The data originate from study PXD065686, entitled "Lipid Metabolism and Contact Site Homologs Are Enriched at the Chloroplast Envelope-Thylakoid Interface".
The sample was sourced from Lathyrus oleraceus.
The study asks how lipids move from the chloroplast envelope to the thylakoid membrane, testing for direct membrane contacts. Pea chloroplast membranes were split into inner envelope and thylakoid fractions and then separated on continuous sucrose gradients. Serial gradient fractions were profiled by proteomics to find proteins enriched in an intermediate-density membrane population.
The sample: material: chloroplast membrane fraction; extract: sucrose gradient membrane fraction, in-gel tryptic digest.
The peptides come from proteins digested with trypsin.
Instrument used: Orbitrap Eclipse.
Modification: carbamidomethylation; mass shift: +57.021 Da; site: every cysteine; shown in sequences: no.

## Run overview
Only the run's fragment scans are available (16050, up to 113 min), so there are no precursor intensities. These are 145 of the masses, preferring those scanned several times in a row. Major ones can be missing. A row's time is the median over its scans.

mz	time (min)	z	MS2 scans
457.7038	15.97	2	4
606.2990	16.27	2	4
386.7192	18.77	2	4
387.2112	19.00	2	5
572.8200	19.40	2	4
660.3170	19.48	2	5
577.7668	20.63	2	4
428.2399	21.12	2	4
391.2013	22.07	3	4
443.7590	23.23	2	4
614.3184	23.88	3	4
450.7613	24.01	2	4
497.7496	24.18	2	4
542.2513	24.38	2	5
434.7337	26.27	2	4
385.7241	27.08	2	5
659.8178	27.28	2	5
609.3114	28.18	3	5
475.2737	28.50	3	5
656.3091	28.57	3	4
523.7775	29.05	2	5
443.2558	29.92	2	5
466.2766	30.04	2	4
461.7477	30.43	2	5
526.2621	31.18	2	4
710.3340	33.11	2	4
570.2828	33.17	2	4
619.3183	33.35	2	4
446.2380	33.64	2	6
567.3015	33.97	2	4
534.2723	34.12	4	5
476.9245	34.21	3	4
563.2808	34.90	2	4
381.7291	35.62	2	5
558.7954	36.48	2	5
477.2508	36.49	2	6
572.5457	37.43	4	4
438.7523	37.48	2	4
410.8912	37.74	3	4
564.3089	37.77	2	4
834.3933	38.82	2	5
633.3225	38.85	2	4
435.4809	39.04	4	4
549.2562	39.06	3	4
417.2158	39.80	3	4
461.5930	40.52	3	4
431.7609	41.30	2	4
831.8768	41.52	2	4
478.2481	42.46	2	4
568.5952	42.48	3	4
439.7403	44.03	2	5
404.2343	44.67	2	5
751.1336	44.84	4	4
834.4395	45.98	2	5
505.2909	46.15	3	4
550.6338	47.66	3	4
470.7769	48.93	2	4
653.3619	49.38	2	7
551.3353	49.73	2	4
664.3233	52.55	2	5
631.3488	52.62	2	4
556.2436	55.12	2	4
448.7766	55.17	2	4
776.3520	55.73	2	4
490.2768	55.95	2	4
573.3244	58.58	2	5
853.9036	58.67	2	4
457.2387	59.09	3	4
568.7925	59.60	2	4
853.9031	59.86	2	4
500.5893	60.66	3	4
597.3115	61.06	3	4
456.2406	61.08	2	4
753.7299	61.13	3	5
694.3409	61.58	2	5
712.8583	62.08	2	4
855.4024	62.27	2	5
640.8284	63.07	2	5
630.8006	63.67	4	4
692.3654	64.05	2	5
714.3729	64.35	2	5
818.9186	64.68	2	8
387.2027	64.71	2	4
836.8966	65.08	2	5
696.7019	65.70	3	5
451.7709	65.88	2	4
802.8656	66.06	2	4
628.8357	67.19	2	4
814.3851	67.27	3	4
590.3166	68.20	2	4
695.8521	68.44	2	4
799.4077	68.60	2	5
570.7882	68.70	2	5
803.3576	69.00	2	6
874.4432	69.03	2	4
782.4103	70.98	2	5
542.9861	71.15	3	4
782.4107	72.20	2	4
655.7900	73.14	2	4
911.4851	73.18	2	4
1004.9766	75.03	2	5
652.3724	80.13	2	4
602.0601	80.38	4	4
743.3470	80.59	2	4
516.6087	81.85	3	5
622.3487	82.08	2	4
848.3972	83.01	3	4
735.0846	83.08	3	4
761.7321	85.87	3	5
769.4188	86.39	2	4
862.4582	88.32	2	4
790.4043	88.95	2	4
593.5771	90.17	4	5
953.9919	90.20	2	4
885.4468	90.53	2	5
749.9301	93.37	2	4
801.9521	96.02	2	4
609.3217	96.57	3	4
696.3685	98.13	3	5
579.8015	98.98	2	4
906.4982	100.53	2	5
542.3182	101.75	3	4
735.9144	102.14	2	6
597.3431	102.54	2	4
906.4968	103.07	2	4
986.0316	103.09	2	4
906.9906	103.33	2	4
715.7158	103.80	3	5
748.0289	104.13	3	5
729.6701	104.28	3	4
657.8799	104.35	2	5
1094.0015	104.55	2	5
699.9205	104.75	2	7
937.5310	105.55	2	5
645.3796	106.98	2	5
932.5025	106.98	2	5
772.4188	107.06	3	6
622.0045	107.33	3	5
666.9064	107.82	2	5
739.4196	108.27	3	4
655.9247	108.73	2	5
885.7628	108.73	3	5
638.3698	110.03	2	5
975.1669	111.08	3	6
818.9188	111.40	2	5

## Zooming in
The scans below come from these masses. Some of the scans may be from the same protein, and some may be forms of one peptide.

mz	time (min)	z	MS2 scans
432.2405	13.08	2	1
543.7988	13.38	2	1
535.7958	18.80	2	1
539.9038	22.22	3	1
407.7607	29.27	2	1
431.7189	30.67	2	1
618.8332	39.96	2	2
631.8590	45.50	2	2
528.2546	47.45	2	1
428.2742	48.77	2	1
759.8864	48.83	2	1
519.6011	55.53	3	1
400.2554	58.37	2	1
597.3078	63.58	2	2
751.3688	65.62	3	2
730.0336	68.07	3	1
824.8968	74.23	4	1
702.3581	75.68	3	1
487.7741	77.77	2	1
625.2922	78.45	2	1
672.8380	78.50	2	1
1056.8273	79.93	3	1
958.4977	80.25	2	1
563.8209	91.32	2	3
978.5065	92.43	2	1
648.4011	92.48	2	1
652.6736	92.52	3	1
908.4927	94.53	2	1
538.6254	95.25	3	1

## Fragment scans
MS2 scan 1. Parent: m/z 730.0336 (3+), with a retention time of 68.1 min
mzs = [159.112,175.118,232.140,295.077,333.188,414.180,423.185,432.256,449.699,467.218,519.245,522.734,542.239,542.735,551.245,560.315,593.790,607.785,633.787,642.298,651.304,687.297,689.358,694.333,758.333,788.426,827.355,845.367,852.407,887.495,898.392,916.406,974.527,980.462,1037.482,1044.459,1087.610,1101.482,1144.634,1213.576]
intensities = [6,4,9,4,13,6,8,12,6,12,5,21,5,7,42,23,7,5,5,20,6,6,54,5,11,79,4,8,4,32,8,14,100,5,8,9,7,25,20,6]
Interpretation: M(+15.99)M(+15.99)LAHAASAQGISVVEQVTGR
Confidence: very strong, 99%
Other possibilities: none found
Fragment ions: 974.527 [y9] | 788.426 [y7] | 689.358 [y6] | 551.245 [b11²⁺] | 887.495 [y8] | 1101.482 [b11] | 560.315 [y5] | 522.734 [b10²⁺] | 642.298 [b13-H2O²⁺] | 1144.634 [y11] | 916.406 [b9] | 333.188 [y3] | 432.256 [y4] | 758.333 [b7] | 1044.459 [b10] | 232.140 [y2] | 423.185 [b8²⁺] | 898.392 [b9-H2O] | 1037.482 [b11-CH4SO] | 845.367 [b8] | 1087.610 [y10] | 542.735 [b11-NH3²⁺] | 651.304 [b13²⁺] | 449.699 [b9-H2O²⁺] | 687.297 [b6] | 414.180 [b8-H2O²⁺] | 542.239 [b11-H2O²⁺] | 694.333 [b7-CH4SO] | 980.462 [b10-CH4SO] | 607.785 [b12²⁺] | 295.077 [b2] | 827.355 [b8-H2O] | 852.407 [b9-CH4SO] | 175.118 [y1]

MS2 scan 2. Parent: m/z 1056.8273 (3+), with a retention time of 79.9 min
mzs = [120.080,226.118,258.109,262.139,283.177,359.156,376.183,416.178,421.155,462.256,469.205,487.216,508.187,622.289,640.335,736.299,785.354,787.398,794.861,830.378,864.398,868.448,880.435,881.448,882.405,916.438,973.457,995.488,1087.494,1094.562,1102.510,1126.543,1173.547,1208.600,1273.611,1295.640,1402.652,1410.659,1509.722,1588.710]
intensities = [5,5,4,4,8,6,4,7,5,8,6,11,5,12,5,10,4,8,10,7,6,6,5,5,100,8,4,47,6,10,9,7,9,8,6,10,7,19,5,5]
Interpretation: ATADQPGKVEEFEGEAVDSNVLPYCSIDK
Confidence: very strong, 99%
Other possibilities: none found
Fragment ions: 882.405 [y7] | 995.488 [y8] | 1410.659 [y12] | 622.289 [y5] | 487.216 [b5] | 794.861 [b15²⁺] | 1295.640 [y11] | 736.299 [internal PYCSID] | 1094.562 [y9] | 1208.600 [y10] | 283.177 [internal PGK] | 462.256 [y4] | 830.378 [b16²⁺] | 1126.543 [b11] | 1402.652 [b13] | 416.178 [internal TADQ] | 1087.494 [b21²⁺] | 469.205 [b5-H2O] | 1273.611 [b12] | 359.156 [b4] | 864.398 [y7-H2O] | 868.448 [b9] | 640.335 [internal PGKVEE] | 421.155 [internal PYC] | 1509.722 [y13] | 226.118 [b3-H2O] | 508.187 [internal PYCS] | 1588.710 [b15] | 120.080 [imm. F] | 785.354 [y6] | 262.139 [y2] | 258.109 [internal GEA]

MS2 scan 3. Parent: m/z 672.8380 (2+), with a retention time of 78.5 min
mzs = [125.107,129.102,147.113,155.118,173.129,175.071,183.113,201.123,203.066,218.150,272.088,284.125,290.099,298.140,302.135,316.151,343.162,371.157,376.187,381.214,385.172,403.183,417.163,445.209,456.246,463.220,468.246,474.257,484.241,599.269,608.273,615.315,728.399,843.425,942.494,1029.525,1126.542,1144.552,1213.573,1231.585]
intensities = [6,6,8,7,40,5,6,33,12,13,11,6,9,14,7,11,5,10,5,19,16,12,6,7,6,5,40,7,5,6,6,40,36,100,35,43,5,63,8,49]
Interpretation: LSDSVDLFSYAK
Confidence: very strong, 99%
Other possibilities: none found
Fragment ions: 843.425 [y7] | 1144.552 [y10] | 1231.585 [y11] | 1029.525 [y9] | 615.315 [y5] | 468.246 [y4] | 173.129 [a2] | 728.399 [y6] | 942.494 [y8] | 201.123 [b2] | 381.214 [y3] | 385.172 [b4-H2O] | 298.140 [b3-H2O] | 218.150 [y2] | 403.183 [b4] | 203.066 [internal SD] | 316.151 [b3] | 272.088 [internal SDS-H2O] | 290.099 [internal SDS] | 147.113 [y1] | 1213.573 [y11-H2O] | 302.135 [internal DSV] | 129.102 [y1-H2O] | 284.125 [internal DSV-H2O] | 599.269 [b6-H2O] | 417.163 [internal DSVD] | 183.113 [b2-H2O] | 376.187 [internal DLF] | 1126.542 [y10-H2O] | 175.071 [internal SD-CO] | 463.220 [internal DLFS] | 484.241 [b5-H2O]

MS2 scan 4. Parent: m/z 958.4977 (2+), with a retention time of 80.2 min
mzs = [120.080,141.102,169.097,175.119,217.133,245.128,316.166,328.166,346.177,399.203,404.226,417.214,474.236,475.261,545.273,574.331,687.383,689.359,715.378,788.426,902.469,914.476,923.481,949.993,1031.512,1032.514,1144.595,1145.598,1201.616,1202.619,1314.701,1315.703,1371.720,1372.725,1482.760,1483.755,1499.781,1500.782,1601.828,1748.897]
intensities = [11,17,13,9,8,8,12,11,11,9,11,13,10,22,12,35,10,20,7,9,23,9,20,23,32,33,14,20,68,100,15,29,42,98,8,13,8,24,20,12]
Interpretation: APFTQGLGLENVDVATQR
Confidence: very strong, 99%
Other possibilities: none found
Fragment ions: 1202.619 [y11+i] | 1201.616 [y11] | 1371.720 [y13] | 574.331 [y5] | 1032.514 [y9+i] | 1031.512 [y9] | 902.469 [y8] | 475.261 [y4] | 689.359 [y6] | 1145.598 [y10+i] | 141.102 [a2] | 1314.701 [y12] | 1144.595 [y10] | 417.214 [b4] | 1483.755 [y14-NH3+i] | 169.097 [b2] | 545.273 [b5] | 316.166 [b3] | 328.166 [internal PFT-H2O] | 404.226 [y3] | 346.177 [internal PFT] | 120.080 [imm. F] | 687.383 [a7] | 474.236 [internal PFTQ] | 399.203 [b4-H2O] | 788.426 [y7] | 175.119 [y1] | 217.133 [internal PF-CO] | 1482.760 [y14-NH3] | 245.128 [internal PF] | 1499.781 [y14] | 715.378 [b7]

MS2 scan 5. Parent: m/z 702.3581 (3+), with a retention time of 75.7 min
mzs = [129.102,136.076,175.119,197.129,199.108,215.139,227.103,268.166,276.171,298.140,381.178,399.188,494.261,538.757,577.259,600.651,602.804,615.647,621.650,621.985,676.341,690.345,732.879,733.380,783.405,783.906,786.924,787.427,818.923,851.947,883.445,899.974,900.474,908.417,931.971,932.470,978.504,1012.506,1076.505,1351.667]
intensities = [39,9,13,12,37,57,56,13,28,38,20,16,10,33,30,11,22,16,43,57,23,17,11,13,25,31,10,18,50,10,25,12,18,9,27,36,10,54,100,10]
Interpretation: ELPEATIFKPAAM(+15.99)IGTEDR
Confidence: very strong, 99%
Other possibilities: none found
Fragment ions: 1076.505 [y10] | 215.139 [a2] | 621.985 [y17³⁺+i] | 227.103 [internal PE] | 1012.506 [y10-CH4SO] | 818.923 [y15²⁺] | 621.650 [y17³⁺] | 298.140 [internal PEA] | 199.108 [internal PE-CO] | 932.470 [y17²⁺+i] | 538.757 [y10²⁺] | 783.906 [y14²⁺+i] | 577.259 [y5] | 276.171 [internal FK] | 931.971 [y17²⁺] | 883.445 [y16²⁺] | 783.405 [y14²⁺] | 676.341 [y12²⁺] | 602.804 [y11²⁺] | 787.427 [y15-CH4SO²⁺+i] | 900.474 [y17-CH4SO²⁺+i] | 690.345 [y6] | 399.188 [internal PEAT] | 733.380 [y13²⁺+i] | 175.119 [y1] | 899.974 [y17-CH4SO²⁺] | 732.879 [y13²⁺] | 786.924 [y15-CH4SO²⁺] | 1351.667 [y12] | 908.417 [y8]

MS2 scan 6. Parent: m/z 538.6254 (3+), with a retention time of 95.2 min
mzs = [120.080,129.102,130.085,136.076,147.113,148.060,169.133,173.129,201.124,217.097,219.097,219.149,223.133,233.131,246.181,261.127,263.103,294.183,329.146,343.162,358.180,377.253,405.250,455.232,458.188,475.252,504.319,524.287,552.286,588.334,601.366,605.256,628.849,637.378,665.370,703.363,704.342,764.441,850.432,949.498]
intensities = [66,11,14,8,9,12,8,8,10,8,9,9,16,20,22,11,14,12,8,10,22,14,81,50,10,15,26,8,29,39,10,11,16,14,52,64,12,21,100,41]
Interpretation: M(+15.99)LPPPIVFDLNDVK
Confidence: very strong, 99%
Other possibilities: none found
Fragment ions: 850.432 [y7] | 405.250 [internal LPPP] | 120.080 [imm. F] | 703.363 [y6] | 665.370 [b6] | 455.232 [b4] | 949.498 [y8] | 588.334 [y5] | 552.286 [b5] | 504.319 [internal PPPIV] | 358.180 [b3] | 246.181 [y2] | 764.441 [b7] | 233.131 [a2] | 628.849 [y11²⁺] | 475.252 [y4] | 263.103 [internal FD] | 130.085 [y1-NH3] | 637.378 [a6] | 294.183 [b3-CH4SO] | 129.102 [y1-H2O] | 261.127 [b2] | 343.162 [internal DLN] | 458.188 [internal DLND] | 147.113 [y1] | 524.287 [a5] | 329.146 [internal NDV]

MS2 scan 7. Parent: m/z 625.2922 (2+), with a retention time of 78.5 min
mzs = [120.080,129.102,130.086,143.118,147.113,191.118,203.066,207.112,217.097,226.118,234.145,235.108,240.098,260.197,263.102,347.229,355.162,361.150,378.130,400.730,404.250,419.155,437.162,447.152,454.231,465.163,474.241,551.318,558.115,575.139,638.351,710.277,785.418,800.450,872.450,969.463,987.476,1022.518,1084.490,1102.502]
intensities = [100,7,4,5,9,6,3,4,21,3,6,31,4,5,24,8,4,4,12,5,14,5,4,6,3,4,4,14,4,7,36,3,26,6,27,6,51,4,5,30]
Interpretation: FDDSFSFGSIK
Confidence: very strong, 99%
Other possibilities: none found
Fragment ions: 120.080 [imm. F] | 987.476 [y9] | 638.351 [y6] | 235.108 [a2] | 1102.502 [y10] | 872.450 [y8] | 785.418 [y7] | 263.102 [b2] | 551.318 [y5] | 404.250 [y4] | 378.130 [b3] | 147.113 [y1] | 347.229 [y3] | 129.102 [y1-H2O] | 969.463 [y9-H2O] | 447.152 [b4-H2O] | 1084.490 [y10-H2O] | 260.197 [y2] | 130.086 [y1-NH3] | 465.163 [b4] | 203.066 [internal DS]

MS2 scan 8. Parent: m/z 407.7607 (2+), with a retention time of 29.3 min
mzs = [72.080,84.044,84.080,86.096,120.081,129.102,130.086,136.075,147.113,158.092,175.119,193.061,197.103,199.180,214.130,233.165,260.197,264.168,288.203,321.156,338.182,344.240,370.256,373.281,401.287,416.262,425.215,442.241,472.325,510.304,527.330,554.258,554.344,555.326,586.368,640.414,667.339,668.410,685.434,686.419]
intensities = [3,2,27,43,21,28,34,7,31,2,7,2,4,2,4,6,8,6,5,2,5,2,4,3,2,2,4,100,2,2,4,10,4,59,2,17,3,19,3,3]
Interpretation: GRLDILK
Confidence: strong, 95%
Other possibilities: none found
Fragment ions: 442.241 [b4] | 555.326 [b5] | 86.096 [imm. L/I] | 130.086 [y1-NH3] | 147.113 [y1] | 129.102 [y1-H2O] | 84.080 [imm. K-NH3] | 668.410 [b6] | 640.414 [a6] | 260.197 [y2] | 527.330 [a5] | 197.103 [b2-NH3] | 425.215 [b4-NH3] | 214.130 [b2] | 373.281 [y3]

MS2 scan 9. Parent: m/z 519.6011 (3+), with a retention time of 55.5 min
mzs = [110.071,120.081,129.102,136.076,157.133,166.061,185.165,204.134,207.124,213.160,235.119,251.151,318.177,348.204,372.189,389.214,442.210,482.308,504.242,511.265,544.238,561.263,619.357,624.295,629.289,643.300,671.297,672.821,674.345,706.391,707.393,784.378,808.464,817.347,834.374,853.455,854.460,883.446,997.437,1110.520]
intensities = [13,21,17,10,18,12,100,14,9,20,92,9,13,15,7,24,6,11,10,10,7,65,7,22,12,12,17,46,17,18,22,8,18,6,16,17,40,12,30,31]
Interpretation: LVPHLYCIGDANGK
Confidence: very strong, 99%
Other possibilities: none found
Fragment ions: 185.165 [a2] | 235.119 [internal PH] | 561.263 [y6] | 672.821 [y12²⁺] | 1110.520 [y10] | 997.437 [y9] | 389.214 [y4] | 624.295 [y11²⁺] | 213.160 [b2] | 671.297 [internal PHLYC] | 674.345 [y7] | 129.102 [y1-H2O] | 834.374 [y8] | 348.204 [internal PHL] | 204.134 [y2] | 318.177 [y3] | 110.071 [imm. H] | 883.446 [b7] | 504.242 [y5] | 136.076 [imm. Y] | 511.265 [internal PHLY] | 207.124 [internal PH-CO] | 251.151 [internal HL] | 784.378 [internal PHLYCI] | 372.189 [y4-NH3] | 544.238 [y6-NH3] | 817.347 [y8-NH3]

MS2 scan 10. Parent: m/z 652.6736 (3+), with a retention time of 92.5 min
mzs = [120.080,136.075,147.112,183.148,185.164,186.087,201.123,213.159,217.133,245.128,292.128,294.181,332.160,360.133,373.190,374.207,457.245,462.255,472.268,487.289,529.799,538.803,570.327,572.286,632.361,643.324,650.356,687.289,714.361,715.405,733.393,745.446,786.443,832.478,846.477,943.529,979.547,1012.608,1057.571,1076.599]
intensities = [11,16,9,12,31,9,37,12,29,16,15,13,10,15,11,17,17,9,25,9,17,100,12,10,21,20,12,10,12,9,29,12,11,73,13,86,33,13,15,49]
Interpretation: LVCAQAANANPLYLYFK
Confidence: very strong, 99%
Other possibilities: none found
Fragment ions: 943.529 [y7] | 185.164 [a2] | 733.393 [y5] | 472.268 [y7²⁺] | 643.324 [b6] | 374.207 [internal PLY] | 457.245 [y3] | 136.075 [imm. Y] | 1057.571 [y8] | 360.133 [internal CAQ] | 294.181 [y2] | 846.477 [y6] | 570.327 [y4] | 650.356 [internal PLYLY] | 714.361 [b7] | 213.159 [b2] | 120.080 [imm. F] | 373.190 [b3] | 572.286 [b5] | 147.112 [y1] | 487.289 [internal PLYL]
Looks chimeric with: DIPFSIAVISDK (2+, m/z 652.86): 462.255 [y4] | 632.361 [y6] | 745.446 [y7] | 832.478 [y8] | 979.547 [y9] | 1076.599 [y10]

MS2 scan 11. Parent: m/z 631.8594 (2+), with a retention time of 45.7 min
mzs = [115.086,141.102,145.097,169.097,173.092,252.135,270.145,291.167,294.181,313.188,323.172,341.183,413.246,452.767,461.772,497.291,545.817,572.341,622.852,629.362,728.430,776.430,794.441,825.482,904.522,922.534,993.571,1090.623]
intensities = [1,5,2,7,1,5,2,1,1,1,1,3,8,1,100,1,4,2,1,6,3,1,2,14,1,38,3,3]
Interpretation: ATPAPPVGPALGSK
Confidence: very strong, 99%
Other possibilities: none found
Fragment ions: 461.772 [y10²⁺] | 922.534 [y10] | 825.482 [y9] | 413.246 [y9²⁺] | 169.097 [internal PA] | 629.362 [y7] | 141.102 [internal PA-CO] | 252.135 [b3-H2O] | 545.817 [y12²⁺] | 1090.623 [y12] | 728.430 [y8] | 993.571 [y11] | 341.183 [b4] | 270.145 [b3] | 572.341 [y6] | 145.097 [a2] | 173.092 [b2] | 313.188 [a4] | 904.522 [y10-H2O] | 452.767 [y10-H2O²⁺] | 323.172 [b4-H2O] | 622.852 [parent-H2O²⁺] | 291.167 [y3] | 294.181 [internal PPV] | 497.291 [y11²⁺]

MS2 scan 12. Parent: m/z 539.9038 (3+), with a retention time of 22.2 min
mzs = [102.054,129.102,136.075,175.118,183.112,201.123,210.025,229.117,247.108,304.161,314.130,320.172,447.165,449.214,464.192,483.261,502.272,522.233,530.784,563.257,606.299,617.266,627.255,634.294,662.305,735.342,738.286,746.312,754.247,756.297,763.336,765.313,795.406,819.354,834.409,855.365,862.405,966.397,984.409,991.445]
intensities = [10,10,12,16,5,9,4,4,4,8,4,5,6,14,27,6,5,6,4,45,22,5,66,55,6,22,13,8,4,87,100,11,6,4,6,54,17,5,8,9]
Interpretation: RYENAEVEYCER
Confidence: very strong, 99%
Other possibilities: none found
Fragment ions: 763.336 [b6] | 756.297 [y5] | 627.255 [y4] | 634.294 [b5] | 855.365 [y6] | 563.257 [b4] | 464.192 [y3] | 735.342 [a6] | 606.299 [a5] | 862.405 [b7] | 175.118 [y1] | 449.214 [b3] | 738.286 [y5-H2O] | 136.075 [imm. Y] | 102.054 [imm. E] | 201.123 [internal EV-CO] | 991.445 [b8] | 984.409 [y7] | 304.161 [y2] | 746.312 [b6-NH3] | 447.165 [y3-NH3] | 834.409 [a7] | 320.172 [b2] | 966.397 [y7-H2O] | 617.266 [b5-NH3] | 229.117 [internal EV] | 314.130 [y4²⁺]

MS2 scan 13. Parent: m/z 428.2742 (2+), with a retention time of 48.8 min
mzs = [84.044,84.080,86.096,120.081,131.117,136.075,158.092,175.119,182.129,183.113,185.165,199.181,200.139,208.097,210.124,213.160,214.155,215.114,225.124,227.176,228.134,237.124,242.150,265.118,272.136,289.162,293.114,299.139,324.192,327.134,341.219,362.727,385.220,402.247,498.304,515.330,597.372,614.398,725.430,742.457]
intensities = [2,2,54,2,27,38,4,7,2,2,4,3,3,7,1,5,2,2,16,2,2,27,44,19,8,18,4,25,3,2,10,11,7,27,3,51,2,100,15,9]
Interpretation: LQVLLGGR
Confidence: very strong, 99%
Other possibilities: none found
Fragment ions: 614.398 [y6] | 86.096 [imm. L/I] | 515.330 [y5] | 242.150 [b2] | 402.247 [y4] | 289.162 [y3] | 225.124 [b2-NH3] | 725.430 [y7-NH3] | 341.219 [b3] | 742.457 [y7] | 272.136 [y3-NH3] | 385.220 [y4-NH3] | 175.119 [y1] | 213.160 [internal VL] | 185.165 [internal VL-CO] | 158.092 [y1-NH3] | 200.139 [internal QV-CO] | 498.304 [y5-NH3] | 199.181 [internal LL-CO] | 324.192 [b3-NH3] | 597.372 [y6-NH3] | 228.134 [internal QV] | 215.114 [y2-NH3] | 84.044 [imm. Q-NH3] | 214.155 [a2] | 227.176 [internal LL]

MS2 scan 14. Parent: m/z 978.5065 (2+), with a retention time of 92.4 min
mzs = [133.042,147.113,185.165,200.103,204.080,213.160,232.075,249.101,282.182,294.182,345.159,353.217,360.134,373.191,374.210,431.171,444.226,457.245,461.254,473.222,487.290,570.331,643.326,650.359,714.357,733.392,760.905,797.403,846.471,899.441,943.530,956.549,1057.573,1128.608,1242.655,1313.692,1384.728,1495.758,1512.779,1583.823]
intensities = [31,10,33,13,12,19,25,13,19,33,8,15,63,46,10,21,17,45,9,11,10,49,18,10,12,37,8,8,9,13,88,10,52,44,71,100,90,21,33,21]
Same neutral mass as scan 10, at another charge and at about the same time. Shared peaks include scan 10's y1, y2, y3, y4, y5, y6, y7 and y8.
Interpretation: LVCAQAANANPLYLYFK
Confidence: very strong, 99%
Other possibilities: none found
Fragment ions: 1313.692 [y11] | 1384.728 [y12] | 943.530 [y7] | 1242.655 [y10] | 360.134 [internal CAQ] | 1057.573 [y8] | 570.331 [y4] | 373.191 [b3] | 457.245 [y3] | 1128.608 [y9] | 733.392 [y5] | 1512.779 [y13] | 185.165 [a2] | 294.182 [y2] | 133.042 [imm. C(cam)] | 232.075 [internal CA] | 1583.823 [y14] | 1495.758 [y13-NH3] | 431.171 [internal CAQA] | 213.160 [b2] | 643.326 [b6] | 444.226 [b4] | 200.103 [internal AQ] | 899.441 [b9] | 204.080 [internal CA-CO] | 714.357 [b7] | 650.359 [internal PLYLY] | 147.113 [y1] | 374.210 [internal PLY] | 487.290 [internal PLYL] | 846.471 [y6]

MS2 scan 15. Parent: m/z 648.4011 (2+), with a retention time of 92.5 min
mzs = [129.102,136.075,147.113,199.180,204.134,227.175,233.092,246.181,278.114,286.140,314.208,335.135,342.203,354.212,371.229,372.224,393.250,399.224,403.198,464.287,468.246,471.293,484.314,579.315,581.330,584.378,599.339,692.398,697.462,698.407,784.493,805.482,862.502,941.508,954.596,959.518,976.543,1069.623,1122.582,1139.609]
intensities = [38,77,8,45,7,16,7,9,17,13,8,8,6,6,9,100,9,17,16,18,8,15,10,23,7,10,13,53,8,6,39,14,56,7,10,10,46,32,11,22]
Interpretation: ILDGISLLVPAGK
Confidence: very strong, 99%
Other possibilities: none found
Fragment ions: 372.224 [y4] | 199.180 [a2] | 784.493 [y8] | 129.102 [y1-H2O] | 1069.623 [y11] | 399.224 [b4] | 227.175 [b2] | 471.293 [y5] | 286.140 [internal LDG] | 599.339 [b6] | 954.596 [y10] | 584.378 [y6] | 371.229 [a4] | 147.113 [y1] | 697.462 [y7] | 314.208 [a3] | 204.134 [y2] | 581.330 [b6-H2O] | 342.203 [b3] | 354.212 [y4-H2O]
Looks chimeric with: GVYNGLLDAFVK (2+, m/z 648.35): 246.181 [y2] | 393.250 [y3] | 464.287 [y4] | 579.315 [y5] | 692.398 [y6] | 805.482 [y7] | 862.502 [y8] | 976.543 [y9] | 1139.609 [y10]

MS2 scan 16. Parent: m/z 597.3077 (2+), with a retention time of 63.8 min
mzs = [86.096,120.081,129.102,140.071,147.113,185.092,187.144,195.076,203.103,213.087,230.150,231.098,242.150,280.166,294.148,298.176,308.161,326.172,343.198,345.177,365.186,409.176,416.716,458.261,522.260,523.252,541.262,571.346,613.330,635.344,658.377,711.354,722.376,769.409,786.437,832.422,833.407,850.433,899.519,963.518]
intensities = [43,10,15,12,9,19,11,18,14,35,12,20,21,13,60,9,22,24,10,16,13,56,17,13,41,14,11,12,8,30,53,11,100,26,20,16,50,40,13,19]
Interpretation: ETIQSLIDM(+15.99)K
Confidence: very strong, 99%
Other possibilities: none found
Fragment ions: 722.376 [y6] | 294.148 [y2] | 409.176 [y3] | 658.377 [y6-CH4SO] | 833.407 [y7-NH3] | 86.096 [imm. L/I] | 522.260 [y4] | 850.433 [y7] | 213.087 [b2-H2O] | 635.344 [y5] | 326.172 [b3-H2O] | 242.150 [internal IQ] | 786.437 [y7-CH4SO] | 231.098 [b2] | 963.518 [y8] | 416.716 [y7-H2O²⁺] | 345.177 [y3-CH4SO] | 832.422 [y7-H2O] | 129.102 [y1-H2O] | 203.103 [a2] | 899.519 [y8-CH4SO] | 458.261 [y4-CH4SO] | 230.150 [y2-CH4SO] | 571.346 [y5-CH4SO] | 541.262 [b5-H2O] | 343.198 [internal TIQ] | 147.113 [y1]

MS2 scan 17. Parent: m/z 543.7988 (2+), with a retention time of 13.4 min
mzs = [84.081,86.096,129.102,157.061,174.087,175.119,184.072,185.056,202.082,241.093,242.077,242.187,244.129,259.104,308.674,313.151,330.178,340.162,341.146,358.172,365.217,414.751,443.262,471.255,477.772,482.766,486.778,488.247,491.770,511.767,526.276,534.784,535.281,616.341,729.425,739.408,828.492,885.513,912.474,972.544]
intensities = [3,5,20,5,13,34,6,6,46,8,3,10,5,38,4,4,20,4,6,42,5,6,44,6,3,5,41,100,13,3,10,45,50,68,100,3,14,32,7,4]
Interpretation: NSGVIKPTDR
Confidence: very strong, 99%
Other possibilities: none found
Fragment ions: 729.425 [y6] | 488.247 [y4] | 616.341 [y5] | 535.281 [parent-NH3²⁺] | 202.082 [b2] | 443.262 [y8²⁺] | 358.172 [b4] | 486.778 [y9²⁺] | 259.104 [b3] | 175.119 [y1] | 885.513 [y8] | 330.178 [a4] | 828.492 [y7] | 174.087 [a2] | 242.187 [internal IK] | 241.093 [b3-H2O] | 912.474 [b9] | 341.146 [b4-NH3] | 471.255 [b5] | 414.751 [y7²⁺] | 184.072 [b2-H2O] | 185.056 [b2-NH3] | 244.129 [internal SGV] | 365.217 [y6²⁺] | 86.096 [imm. L/I] | 308.674 [y5²⁺] | 340.162 [b4-H2O] | 972.544 [y9] | 84.081 [imm. K-NH3] | 477.772 [y9-H2O²⁺] | 242.077 [b3-NH3]

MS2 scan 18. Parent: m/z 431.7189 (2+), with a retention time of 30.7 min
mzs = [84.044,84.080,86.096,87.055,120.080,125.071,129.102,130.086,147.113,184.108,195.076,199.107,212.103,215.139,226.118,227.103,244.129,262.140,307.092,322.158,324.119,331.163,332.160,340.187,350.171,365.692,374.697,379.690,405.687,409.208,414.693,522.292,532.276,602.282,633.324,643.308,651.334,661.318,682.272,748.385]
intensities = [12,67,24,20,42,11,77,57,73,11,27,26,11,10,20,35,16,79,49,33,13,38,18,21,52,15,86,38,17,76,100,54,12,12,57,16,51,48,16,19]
Interpretation: NPELFDK
Confidence: very strong, 99%
Other possibilities: none found
Fragment ions: 374.697 [y6²⁺] | 262.140 [y2] | 129.102 [y1-H2O] | 409.208 [y3] | 147.113 [y1] | 84.080 [imm. K-NH3] | 130.086 [y1-NH3] | 633.324 [y5-H2O] | 522.292 [y4] | 651.334 [y5] | 120.080 [imm. F] | 227.103 [internal PE] | 195.076 [b2-NH3] | 199.107 [internal PE-CO] | 86.096 [imm. L/I] | 340.187 [internal PEL] | 87.055 [a1] | 748.385 [y6] | 244.129 [y2-H2O] | 365.692 [y6-H2O²⁺] | 324.119 [b3-NH3] | 602.282 [internal PELFD] | 84.044 [imm. E-H2O] | 212.103 [b2] | 184.108 [a2]

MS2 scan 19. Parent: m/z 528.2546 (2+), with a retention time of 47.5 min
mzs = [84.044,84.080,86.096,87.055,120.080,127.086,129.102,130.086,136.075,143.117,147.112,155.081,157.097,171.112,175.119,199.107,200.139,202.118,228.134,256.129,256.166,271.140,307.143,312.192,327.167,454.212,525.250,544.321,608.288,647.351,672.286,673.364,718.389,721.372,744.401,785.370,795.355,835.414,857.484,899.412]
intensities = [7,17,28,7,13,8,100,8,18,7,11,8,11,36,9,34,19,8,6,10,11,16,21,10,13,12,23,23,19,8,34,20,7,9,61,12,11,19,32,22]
Interpretation: GVNIM(+15.99)AFCK
Confidence: very strong, 99%
Other possibilities: none found
Fragment ions: 129.102 [a2] | 672.286 [y5] | 86.096 [imm. L/I] | 525.250 [y4] | 899.412 [y7] | 307.143 [y2] | 200.139 [internal NI-CO] | 835.414 [y7-CH4SO] | 608.288 [y5-CH4SO] | 84.080 [imm. K-NH3] | 271.140 [b3] | 120.080 [imm. F] | 785.370 [y6] | 454.212 [y3] | 157.097 [b2] | 147.112 [y1] | 721.372 [y6-CH4SO] | 130.086 [y1-NH3] | 87.055 [imm. N] | 228.134 [internal NI]

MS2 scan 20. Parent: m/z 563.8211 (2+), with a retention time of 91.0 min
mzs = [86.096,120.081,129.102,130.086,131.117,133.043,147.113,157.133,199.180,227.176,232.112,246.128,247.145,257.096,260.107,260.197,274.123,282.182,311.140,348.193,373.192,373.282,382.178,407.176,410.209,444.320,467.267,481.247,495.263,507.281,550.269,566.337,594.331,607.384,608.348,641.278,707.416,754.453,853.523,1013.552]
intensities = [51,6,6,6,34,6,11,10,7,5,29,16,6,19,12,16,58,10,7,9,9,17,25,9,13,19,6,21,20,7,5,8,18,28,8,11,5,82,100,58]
Interpretation: ICVFYALLK
Confidence: very strong, 99%
Other possibilities: none found
Fragment ions: 853.523 [y7] | 754.453 [y6] | 1013.552 [y8] | 274.123 [b2] | 86.096 [imm. L/I] | 232.112 [internal CV-CO] | 607.384 [y5] | 382.178 [internal FYA] | 481.247 [internal VFYA] | 495.263 [internal FYAL] | 444.320 [y4] | 373.282 [y3] | 260.197 [y2] | 246.128 [a2] | 410.209 [internal VFY] | 260.107 [internal CV] | 147.113 [y1] | 348.193 [internal YAL] | 373.192 [b3] | 407.176 [internal CVF] | 199.180 [internal LL-CO] | 311.140 [internal FY] | 507.281 [y8²⁺] | 120.081 [imm. F] | 130.086 [y1-NH3] | 129.102 [y1-H2O] | 133.043 [imm. C(cam)] | 247.145 [internal VF] | 227.176 [internal LL]

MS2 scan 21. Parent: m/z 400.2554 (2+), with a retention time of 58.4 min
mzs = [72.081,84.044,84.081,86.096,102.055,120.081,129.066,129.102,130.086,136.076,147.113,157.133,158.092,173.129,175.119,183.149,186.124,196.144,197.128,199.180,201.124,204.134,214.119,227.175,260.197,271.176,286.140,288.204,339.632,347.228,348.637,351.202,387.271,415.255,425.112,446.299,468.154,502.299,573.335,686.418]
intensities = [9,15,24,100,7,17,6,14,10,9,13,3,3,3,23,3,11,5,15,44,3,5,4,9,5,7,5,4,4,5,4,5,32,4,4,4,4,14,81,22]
Interpretation: LLADVLR
Confidence: very strong, 98%
Other possibilities: none found
Fragment ions: 86.096 [imm. L/I] | 573.335 [y5] | 199.180 [a2] | 387.271 [y3] | 175.119 [y1] | 686.418 [y6] | 502.299 [y4] | 72.081 [imm. V] | 227.175 [b2] | 271.176 [y2-NH3] | 286.140 [internal ADV] | 288.204 [y2] | 158.092 [y1-NH3]

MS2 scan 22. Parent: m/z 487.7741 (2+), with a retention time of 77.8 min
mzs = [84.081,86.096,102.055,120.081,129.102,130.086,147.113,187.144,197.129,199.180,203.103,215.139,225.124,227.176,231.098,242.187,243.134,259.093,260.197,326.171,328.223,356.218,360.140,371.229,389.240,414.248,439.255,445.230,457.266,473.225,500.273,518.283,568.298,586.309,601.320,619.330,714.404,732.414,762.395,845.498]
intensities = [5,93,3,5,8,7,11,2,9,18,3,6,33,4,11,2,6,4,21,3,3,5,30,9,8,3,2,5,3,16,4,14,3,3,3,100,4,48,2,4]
Interpretation: (+42.01)-SLITEEIK
Confidence: very strong, 99%
Other possibilities: none found
Fragment ions: 619.330 [y5] | 86.096 [imm. L/I] | 732.414 [y6] | 225.124 [b2-H2O] | 360.140 [internal TEE] | 260.197 [y2] | 199.180 [internal LI-CO] | 473.225 [internal ITEE] | 518.283 [y4] | 231.098 [internal TE] | 147.113 [y1] | 371.229 [y3-H2O] | 129.102 [y1-H2O] | 389.240 [y3] | 130.086 [y1-NH3] | 215.139 [a2] | 243.134 [b2] | 84.081 [imm. K-NH3] | 356.218 [b3] | 714.404 [y6-H2O] | 845.498 [y7] | 259.093 [internal EE] | 500.273 [y4-H2O] | 227.176 [internal LI] | 568.298 [b5-H2O] | 586.309 [b5] | 601.320 [y5-H2O] | 102.055 [a1] | 203.103 [internal TE-CO] | 328.223 [a3] | 414.248 [y7-H2O²⁺] | 457.266 [b4] | 439.255 [b4-H2O] | 242.187 [y2-H2O]

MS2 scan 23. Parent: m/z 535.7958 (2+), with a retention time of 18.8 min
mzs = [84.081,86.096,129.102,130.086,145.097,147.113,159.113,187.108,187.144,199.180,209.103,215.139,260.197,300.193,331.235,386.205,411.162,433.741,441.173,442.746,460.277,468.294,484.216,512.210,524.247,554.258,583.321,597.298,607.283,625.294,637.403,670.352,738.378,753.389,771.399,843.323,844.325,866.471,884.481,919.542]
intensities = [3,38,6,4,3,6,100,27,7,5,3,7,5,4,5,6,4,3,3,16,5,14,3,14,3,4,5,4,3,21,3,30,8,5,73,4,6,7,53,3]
Interpretation: SVITSDHALK
Confidence: very strong, 99%
Other possibilities: none found
Fragment ions: 159.113 [a2] | 771.399 [y7] | 884.481 [y8] | 86.096 [imm. L/I] | 670.352 [y6] | 187.108 [b2] | 442.746 [y8²⁺] | 468.294 [y4] | 215.139 [internal IT] | 187.144 [internal IT-CO] | 866.471 [y8-H2O] | 129.102 [y1-H2O] | 147.113 [y1] | 386.205 [y7²⁺] | 753.389 [y7-H2O] | 260.197 [y2] | 583.321 [y5] | 331.235 [y3] | 411.162 [internal SDHA] | 130.086 [y1-NH3] | 300.193 [b3] | 441.173 [internal TSDH] | 84.081 [imm. K-NH3] | 433.741 [y8-H2O²⁺] | 209.103 [internal HA]

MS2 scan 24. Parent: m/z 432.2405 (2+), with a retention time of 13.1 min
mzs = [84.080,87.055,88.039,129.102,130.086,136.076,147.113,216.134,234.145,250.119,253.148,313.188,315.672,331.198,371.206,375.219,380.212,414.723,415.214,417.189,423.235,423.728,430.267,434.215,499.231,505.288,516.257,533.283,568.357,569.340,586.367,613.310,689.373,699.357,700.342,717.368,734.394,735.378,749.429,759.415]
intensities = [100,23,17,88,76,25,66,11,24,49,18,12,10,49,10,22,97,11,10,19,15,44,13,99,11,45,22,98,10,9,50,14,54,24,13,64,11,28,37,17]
Interpretation: NYRVPSK
Confidence: very strong, 99%
Other possibilities: none found
Fragment ions: 84.080 [imm. K-NH3] | 434.215 [b3] | 533.283 [b4] | 129.102 [y1-H2O] | 130.086 [y1-NH3] | 147.113 [y1] | 717.368 [b6] | 689.373 [a6] | 586.367 [y5] | 250.119 [a2] | 331.198 [y3] | 505.288 [a4] | 423.728 [parent-NH3²⁺] | 749.429 [y6] | 136.076 [imm. Y] | 699.357 [b6-H2O] | 234.145 [y2] | 87.055 [a1] | 375.219 [y6²⁺] | 516.257 [b4-NH3] | 417.189 [b3-NH3] | 423.235 [parent-H2O²⁺] | 613.310 [b5-NH3] | 430.267 [y4] | 700.342 [b6-NH3] | 313.188 [y3-H2O] | 216.134 [y2-H2O] | 315.672 [b5²⁺] | 568.357 [y5-H2O] | 569.340 [y5-NH3]

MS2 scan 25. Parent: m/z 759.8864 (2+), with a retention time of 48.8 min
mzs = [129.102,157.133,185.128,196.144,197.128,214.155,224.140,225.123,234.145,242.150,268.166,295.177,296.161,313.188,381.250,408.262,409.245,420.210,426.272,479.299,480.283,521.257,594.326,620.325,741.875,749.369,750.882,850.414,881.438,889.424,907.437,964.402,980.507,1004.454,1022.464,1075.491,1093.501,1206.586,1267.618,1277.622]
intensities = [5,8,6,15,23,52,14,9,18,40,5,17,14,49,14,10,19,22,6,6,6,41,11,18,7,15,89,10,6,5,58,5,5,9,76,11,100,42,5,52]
Interpretation: QLALADGTEVTGESK
Confidence: very strong, 99%
Other possibilities: none found
Fragment ions: 1093.501 [y11] | 750.882 [parent-H2O²⁺] | 1022.464 [y10] | 907.437 [y9] | 1277.622 [y13] | 214.155 [a2] | 313.188 [b3] | 1206.586 [y12] | 521.257 [y5] | 242.150 [b2] | 420.210 [y4] | 409.245 [b4-NH3] | 234.145 [y2] | 620.325 [y6] | 295.177 [b3-H2O] | 749.369 [y7] | 296.161 [b3-NH3] | 224.140 [b2-H2O] | 1075.491 [y11-H2O] | 594.326 [b6-H2O] | 408.262 [b4-H2O] | 850.414 [y8] | 225.123 [b2-NH3] | 1004.454 [y10-H2O] | 157.133 [internal LA-CO] | 426.272 [b4] | 881.438 [b9-H2O] | 185.128 [internal LA] | 480.283 [b5-NH3] | 479.299 [b5-H2O] | 980.507 [b10-H2O] | 889.424 [y9-H2O] | 1267.618 [b13-H2O] | 129.102 [y1-H2O]

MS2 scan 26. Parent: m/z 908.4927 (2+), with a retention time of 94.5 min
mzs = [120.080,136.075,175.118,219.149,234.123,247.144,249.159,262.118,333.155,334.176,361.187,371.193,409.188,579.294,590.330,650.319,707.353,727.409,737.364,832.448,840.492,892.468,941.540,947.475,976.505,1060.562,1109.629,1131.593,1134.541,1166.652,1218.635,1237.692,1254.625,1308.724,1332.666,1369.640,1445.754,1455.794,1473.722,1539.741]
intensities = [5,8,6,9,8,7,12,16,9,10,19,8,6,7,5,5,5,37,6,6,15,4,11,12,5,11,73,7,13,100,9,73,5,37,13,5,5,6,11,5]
Interpretation: VFNFAAGPATLPENVLR
Confidence: very strong, 99%
Other possibilities: none found
Fragment ions: 1166.652 [y11] | 1109.629 [y10] | 1237.692 [y12] | 1308.724 [y13] | 727.409 [y6] | 361.187 [b3] | 262.118 [internal FN] | 840.492 [y7] | 941.540 [y8] | 333.155 [internal NFA] | 219.149 [a2] | 234.123 [internal FN-CO] | 247.144 [b2] | 579.294 [b5] | 1455.794 [y14] | 175.118 [y1] | 409.188 [internal FNF] | 120.080 [imm. F] | 707.353 [b7]
Looks chimeric with: IEQLNSAIDEISSQLR (2+, m/z 908.48): 371.193 [b3] | 832.448 [y7] | 947.475 [y8] | 1060.562 [y9] | 1131.593 [y10] | 1218.635 [y11] | 1332.666 [y12] | 1445.754 [y13]

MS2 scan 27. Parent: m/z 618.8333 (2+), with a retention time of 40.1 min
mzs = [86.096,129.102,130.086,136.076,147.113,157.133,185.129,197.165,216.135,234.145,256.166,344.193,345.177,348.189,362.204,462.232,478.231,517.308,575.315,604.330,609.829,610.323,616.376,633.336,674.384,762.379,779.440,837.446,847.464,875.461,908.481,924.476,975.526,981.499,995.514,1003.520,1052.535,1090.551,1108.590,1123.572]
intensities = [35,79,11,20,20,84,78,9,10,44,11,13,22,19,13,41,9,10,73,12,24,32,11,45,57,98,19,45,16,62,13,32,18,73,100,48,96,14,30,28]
Interpretation: LAAGSYVLNSNK
Confidence: very strong, 99%
Other possibilities: none found
Fragment ions: 1052.535 [y10] | 157.133 [a2] | 129.102 [y1-H2O] | 185.129 [b2] | 981.499 [y9] | 575.315 [y5] | 674.384 [y6] | 837.446 [y7] | 462.232 [y4] | 86.096 [imm. L/I] | 610.323 [parent-NH3²⁺] | 924.476 [y8] | 1123.572 [y11] | 609.829 [parent-H2O²⁺] | 147.113 [y1] | 136.076 [imm. Y] | 348.189 [y3] | 1090.551 [b11] | 130.086 [y1-NH3] | 256.166 [b3]
Looks chimeric with: RLTFDEIQSK (2+, m/z 618.83): 234.145 [y2] | 362.204 [y3] | 604.330 [y5] | 633.336 [b5] | 762.379 [b6] | 875.461 [b7] | 1003.520 [b8]

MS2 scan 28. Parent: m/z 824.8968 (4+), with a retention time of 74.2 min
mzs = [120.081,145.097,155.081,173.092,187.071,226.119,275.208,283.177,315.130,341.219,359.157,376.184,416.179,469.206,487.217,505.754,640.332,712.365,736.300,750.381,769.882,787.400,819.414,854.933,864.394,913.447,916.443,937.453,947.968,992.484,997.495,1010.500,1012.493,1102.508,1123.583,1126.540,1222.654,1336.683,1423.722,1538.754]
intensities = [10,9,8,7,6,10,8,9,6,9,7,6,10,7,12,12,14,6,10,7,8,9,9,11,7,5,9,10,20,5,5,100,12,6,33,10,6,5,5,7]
Against scan 2, the neutral mass is about 128.10 Da heavier. Shared peaks include scan 2's b4, b5 and b11. Shifted by that mass: scan 2's y5 to 750.381 (y6 here), y6 to 913.447 (y7 here), y7 to 1010.500 (y8 here), y8 to 1123.583 (y9 here), y9 to 1222.654 (y10 here).
Interpretation: ATADQPGKVEEFEGEAVDSNVLPYCSIDKK
Confidence: very strong, 99%
Other possibilities: none found
Fragment ions: 1010.500 [y8] | 1123.583 [y9] | 947.968 [y17²⁺] | 640.332 [internal PGKVEE] | 1012.493 [y18²⁺] | 505.754 [y8²⁺] | 487.217 [b5] | 854.933 [y15²⁺] | 120.081 [imm. F] | 1126.540 [b11] | 736.300 [internal PYCSID] | 226.119 [b3-H2O] | 416.179 [internal TADQ] | 937.453 [y25³⁺] | 145.097 [a2] | 819.414 [y14²⁺] | 283.177 [internal PGK] | 155.081 [b2-H2O] | 769.882 [y13²⁺] | 275.208 [y2] | 173.092 [b2] | 359.157 [b4] | 1538.754 [y13] | 469.206 [b5-H2O] | 750.381 [y6] | 187.071 [internal AD] | 1222.654 [y10] | 315.130 [internal ADQ] | 712.365 [y12²⁺] | 997.495 [b10] | 1423.722 [y12] | 913.447 [y7] | 992.484 [y8-H2O] | 1336.683 [y11]

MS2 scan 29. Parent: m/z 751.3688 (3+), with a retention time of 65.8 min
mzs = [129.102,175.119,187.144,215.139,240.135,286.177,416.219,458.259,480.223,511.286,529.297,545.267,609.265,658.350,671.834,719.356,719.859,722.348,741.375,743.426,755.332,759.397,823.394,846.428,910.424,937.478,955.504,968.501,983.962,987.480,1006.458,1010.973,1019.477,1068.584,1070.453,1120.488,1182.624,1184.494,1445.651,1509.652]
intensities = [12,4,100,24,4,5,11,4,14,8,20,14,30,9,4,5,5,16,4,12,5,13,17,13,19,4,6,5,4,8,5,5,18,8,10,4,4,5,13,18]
Interpretation: TIASEKLPDLNCSTIESAM(+15.99)R
Confidence: very strong, 99%
Other possibilities: none found
Fragment ions: 187.144 [a2] | 609.265 [y5] | 215.139 [b2] | 910.424 [y8] | 1019.477 [y18²⁺] | 1509.652 [y13] | 823.394 [y7] | 722.348 [y6] | 480.223 [y4] | 545.267 [y5-CH4SO] | 759.397 [y7-CH4SO] | 846.428 [y8-CH4SO] | 1445.651 [y13-CH4SO] | 743.426 [b7] | 1070.453 [y9] | 658.350 [y6-CH4SO] | 987.480 [y18-CH4SO²⁺] | 1068.584 [b10] | 955.504 [b9] | 755.332 [y13²⁺] | 1006.458 [y9-CH4SO] | 1184.494 [y10] | 286.177 [b3] | 1010.973 [y18-NH3²⁺] | 458.259 [internal SEKL] | 1182.624 [b11] | 983.962 [y17²⁺] | 671.834 [b12²⁺] | 937.478 [b9-H2O] | 175.119 [y1]

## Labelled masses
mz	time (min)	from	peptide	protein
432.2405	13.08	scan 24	NYRVPSK	Uncharacterized protein (A0A9D5AG35)
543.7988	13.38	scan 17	NSGVIKPTDR	threonine synthase (A0A9D4X2Q2)
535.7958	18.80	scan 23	SVITSDHALK	dihydrolipoyl dehydrogenase (A0A9D4X8H0)
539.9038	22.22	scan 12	RYENAEVEYCER	Inactive ATP-dependent zinc metalloprotease FTSHI 1 (A0A9D4VH19)
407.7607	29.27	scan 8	GRLDILK	Inactive ATP-dependent zinc metalloprotease FTSHI 1 (A0A9D4VH19)
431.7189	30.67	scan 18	NPELFDK	Inactive ATP-dependent zinc metalloprotease FTSHI 1 (A0A9D4VH19)
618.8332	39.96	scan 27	LAAGSYVLNSNK	Elongation factor G, chloroplastic (A0A9D4XAI7)
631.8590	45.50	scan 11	ATPAPPVGPALGSK	Large ribosomal subunit protein uL11c (A0A9D5AIF5)
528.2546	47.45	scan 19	GVNIM(+15.99)AFCK	Large ribosomal subunit protein uL11c (A0A9D5AIF5)
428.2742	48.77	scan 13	LQVLLGGR	Inactive ATP-dependent zinc metalloprotease FTSHI 1 (A0A9D4VH19)
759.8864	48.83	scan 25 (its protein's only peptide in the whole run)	QLALADGTEVTGESK	Acyl carrier protein (A0A9D5ARM1) (rests on one peptide)
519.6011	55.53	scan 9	LVPHLYCIGDANGK	dihydrolipoyl dehydrogenase (A0A9D4X8H0)
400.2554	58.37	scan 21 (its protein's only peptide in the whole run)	LLADVLR	Inactive shikimate kinase like 1, chloroplastic (A0A9D5GWM5) (rests on one peptide)
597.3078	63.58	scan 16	ETIQSLIDM(+15.99)K	ABC transporter B member 25 (A0A9D4Y885)
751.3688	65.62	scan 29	TIASEKLPDLNCSTIESAM(+15.99)R	Large ribosomal subunit protein uL11c (A0A9D5AIF5)
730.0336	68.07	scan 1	M(+15.99)M(+15.99)LAHAASAQGISVVEQVTGR	dihydrolipoyl dehydrogenase (A0A9D4X8H0)
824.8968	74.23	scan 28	ATADQPGKVEEFEGEAVDSNVLPYCSIDKK	PGR5-like protein 1A (A0A9D4XBN5)
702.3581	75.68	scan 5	ELPEATIFKPAAM(+15.99)IGTEDR	NAD-dependent epimerase/dehydratase domain-containing protein (A0A9D4W523)
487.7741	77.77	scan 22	(+42.01)-SLITEEIK	Uncharacterized protein (A0A9D4XT07)
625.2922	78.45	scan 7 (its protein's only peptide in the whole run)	FDDSFSFGSIK	Probable aquaporin TIP-type (A0A9D5AUZ4) (rests on one peptide)
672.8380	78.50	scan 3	LSDSVDLFSYAK	Inactive ATP-dependent zinc metalloprotease FTSHI 1 (A0A9D4VH19)
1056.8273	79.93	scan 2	ATADQPGKVEEFEGEAVDSNVLPYCSIDK	PGR5-like protein 1A (A0A9D4XBN5)
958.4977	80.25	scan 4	APFTQGLGLENVDVATQR	dihydrolipoyl dehydrogenase (A0A9D4X8H0)
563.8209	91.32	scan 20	ICVFYALLK	Uncharacterized protein (A0A9D5AG35)
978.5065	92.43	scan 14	LVCAQAANANPLYLYFK	threonine synthase (A0A9D4X2Q2)
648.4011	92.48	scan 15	ILDGISLLVPAGK	ABC transporter B member 25 (A0A9D4Y885)
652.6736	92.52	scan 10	LVCAQAANANPLYLYFK	threonine synthase (A0A9D4X2Q2)
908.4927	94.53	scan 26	VFNFAAGPATLPENVLR	Phosphoserine aminotransferase (A0A9D5ARF4)
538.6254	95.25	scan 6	M(+15.99)LPPPIVFDLNDVK	Protein kinase domain-containing protein (A0A9D4XA35)

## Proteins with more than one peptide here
- Scans 1, 4, 9 and 23: 4 peptides of dihydrolipoyl dehydrogenase (KIW84_040884, A0A9D4X8H0). These scans cover residues 237-246, 356-373 and 391-425 of its 566 residues.
- Scans 2 and 28: 2 peptides of PGR5-like protein 1A (KIW84_042086, A0A9D4XBN5). These scans cover residues 91-120 of its 356 residues.
- Scans 3, 8, 12, 13 and 18: 5 peptides of Inactive ATP-dependent zinc metalloprotease FTSHI 1 (KIW84_070709, A0A9D4VH19). These scans cover residues 427-433, 588-594, 602-613, 689-700 and 735-742 of its 912 residues.
- Scans 10, 14 and 17: 2 peptides of threonine synthase (KIW84_058014, A0A9D4X2Q2). These scans cover residues 372-388 and 467-476 of its 537 residues.
- Scans 11, 19 and 29: 3 peptides of Large ribosomal subunit protein uL11c (KIW84_053169, A0A9D5AIF5). These scans cover residues 88-110 and 177-196 of its 222 residues.
- Scans 15 and 16: 2 peptides of ABC transporter B member 25 (KIW84_021583, A0A9D4Y885). These scans cover residues 445-454 and 497-509 of its 732 residues.
- Scans 20 and 24: 2 peptides of Uncharacterized protein (KIW84_053031, A0A9D5AG35). These scans cover residues 74-82 and 149-155 of its 246 residues.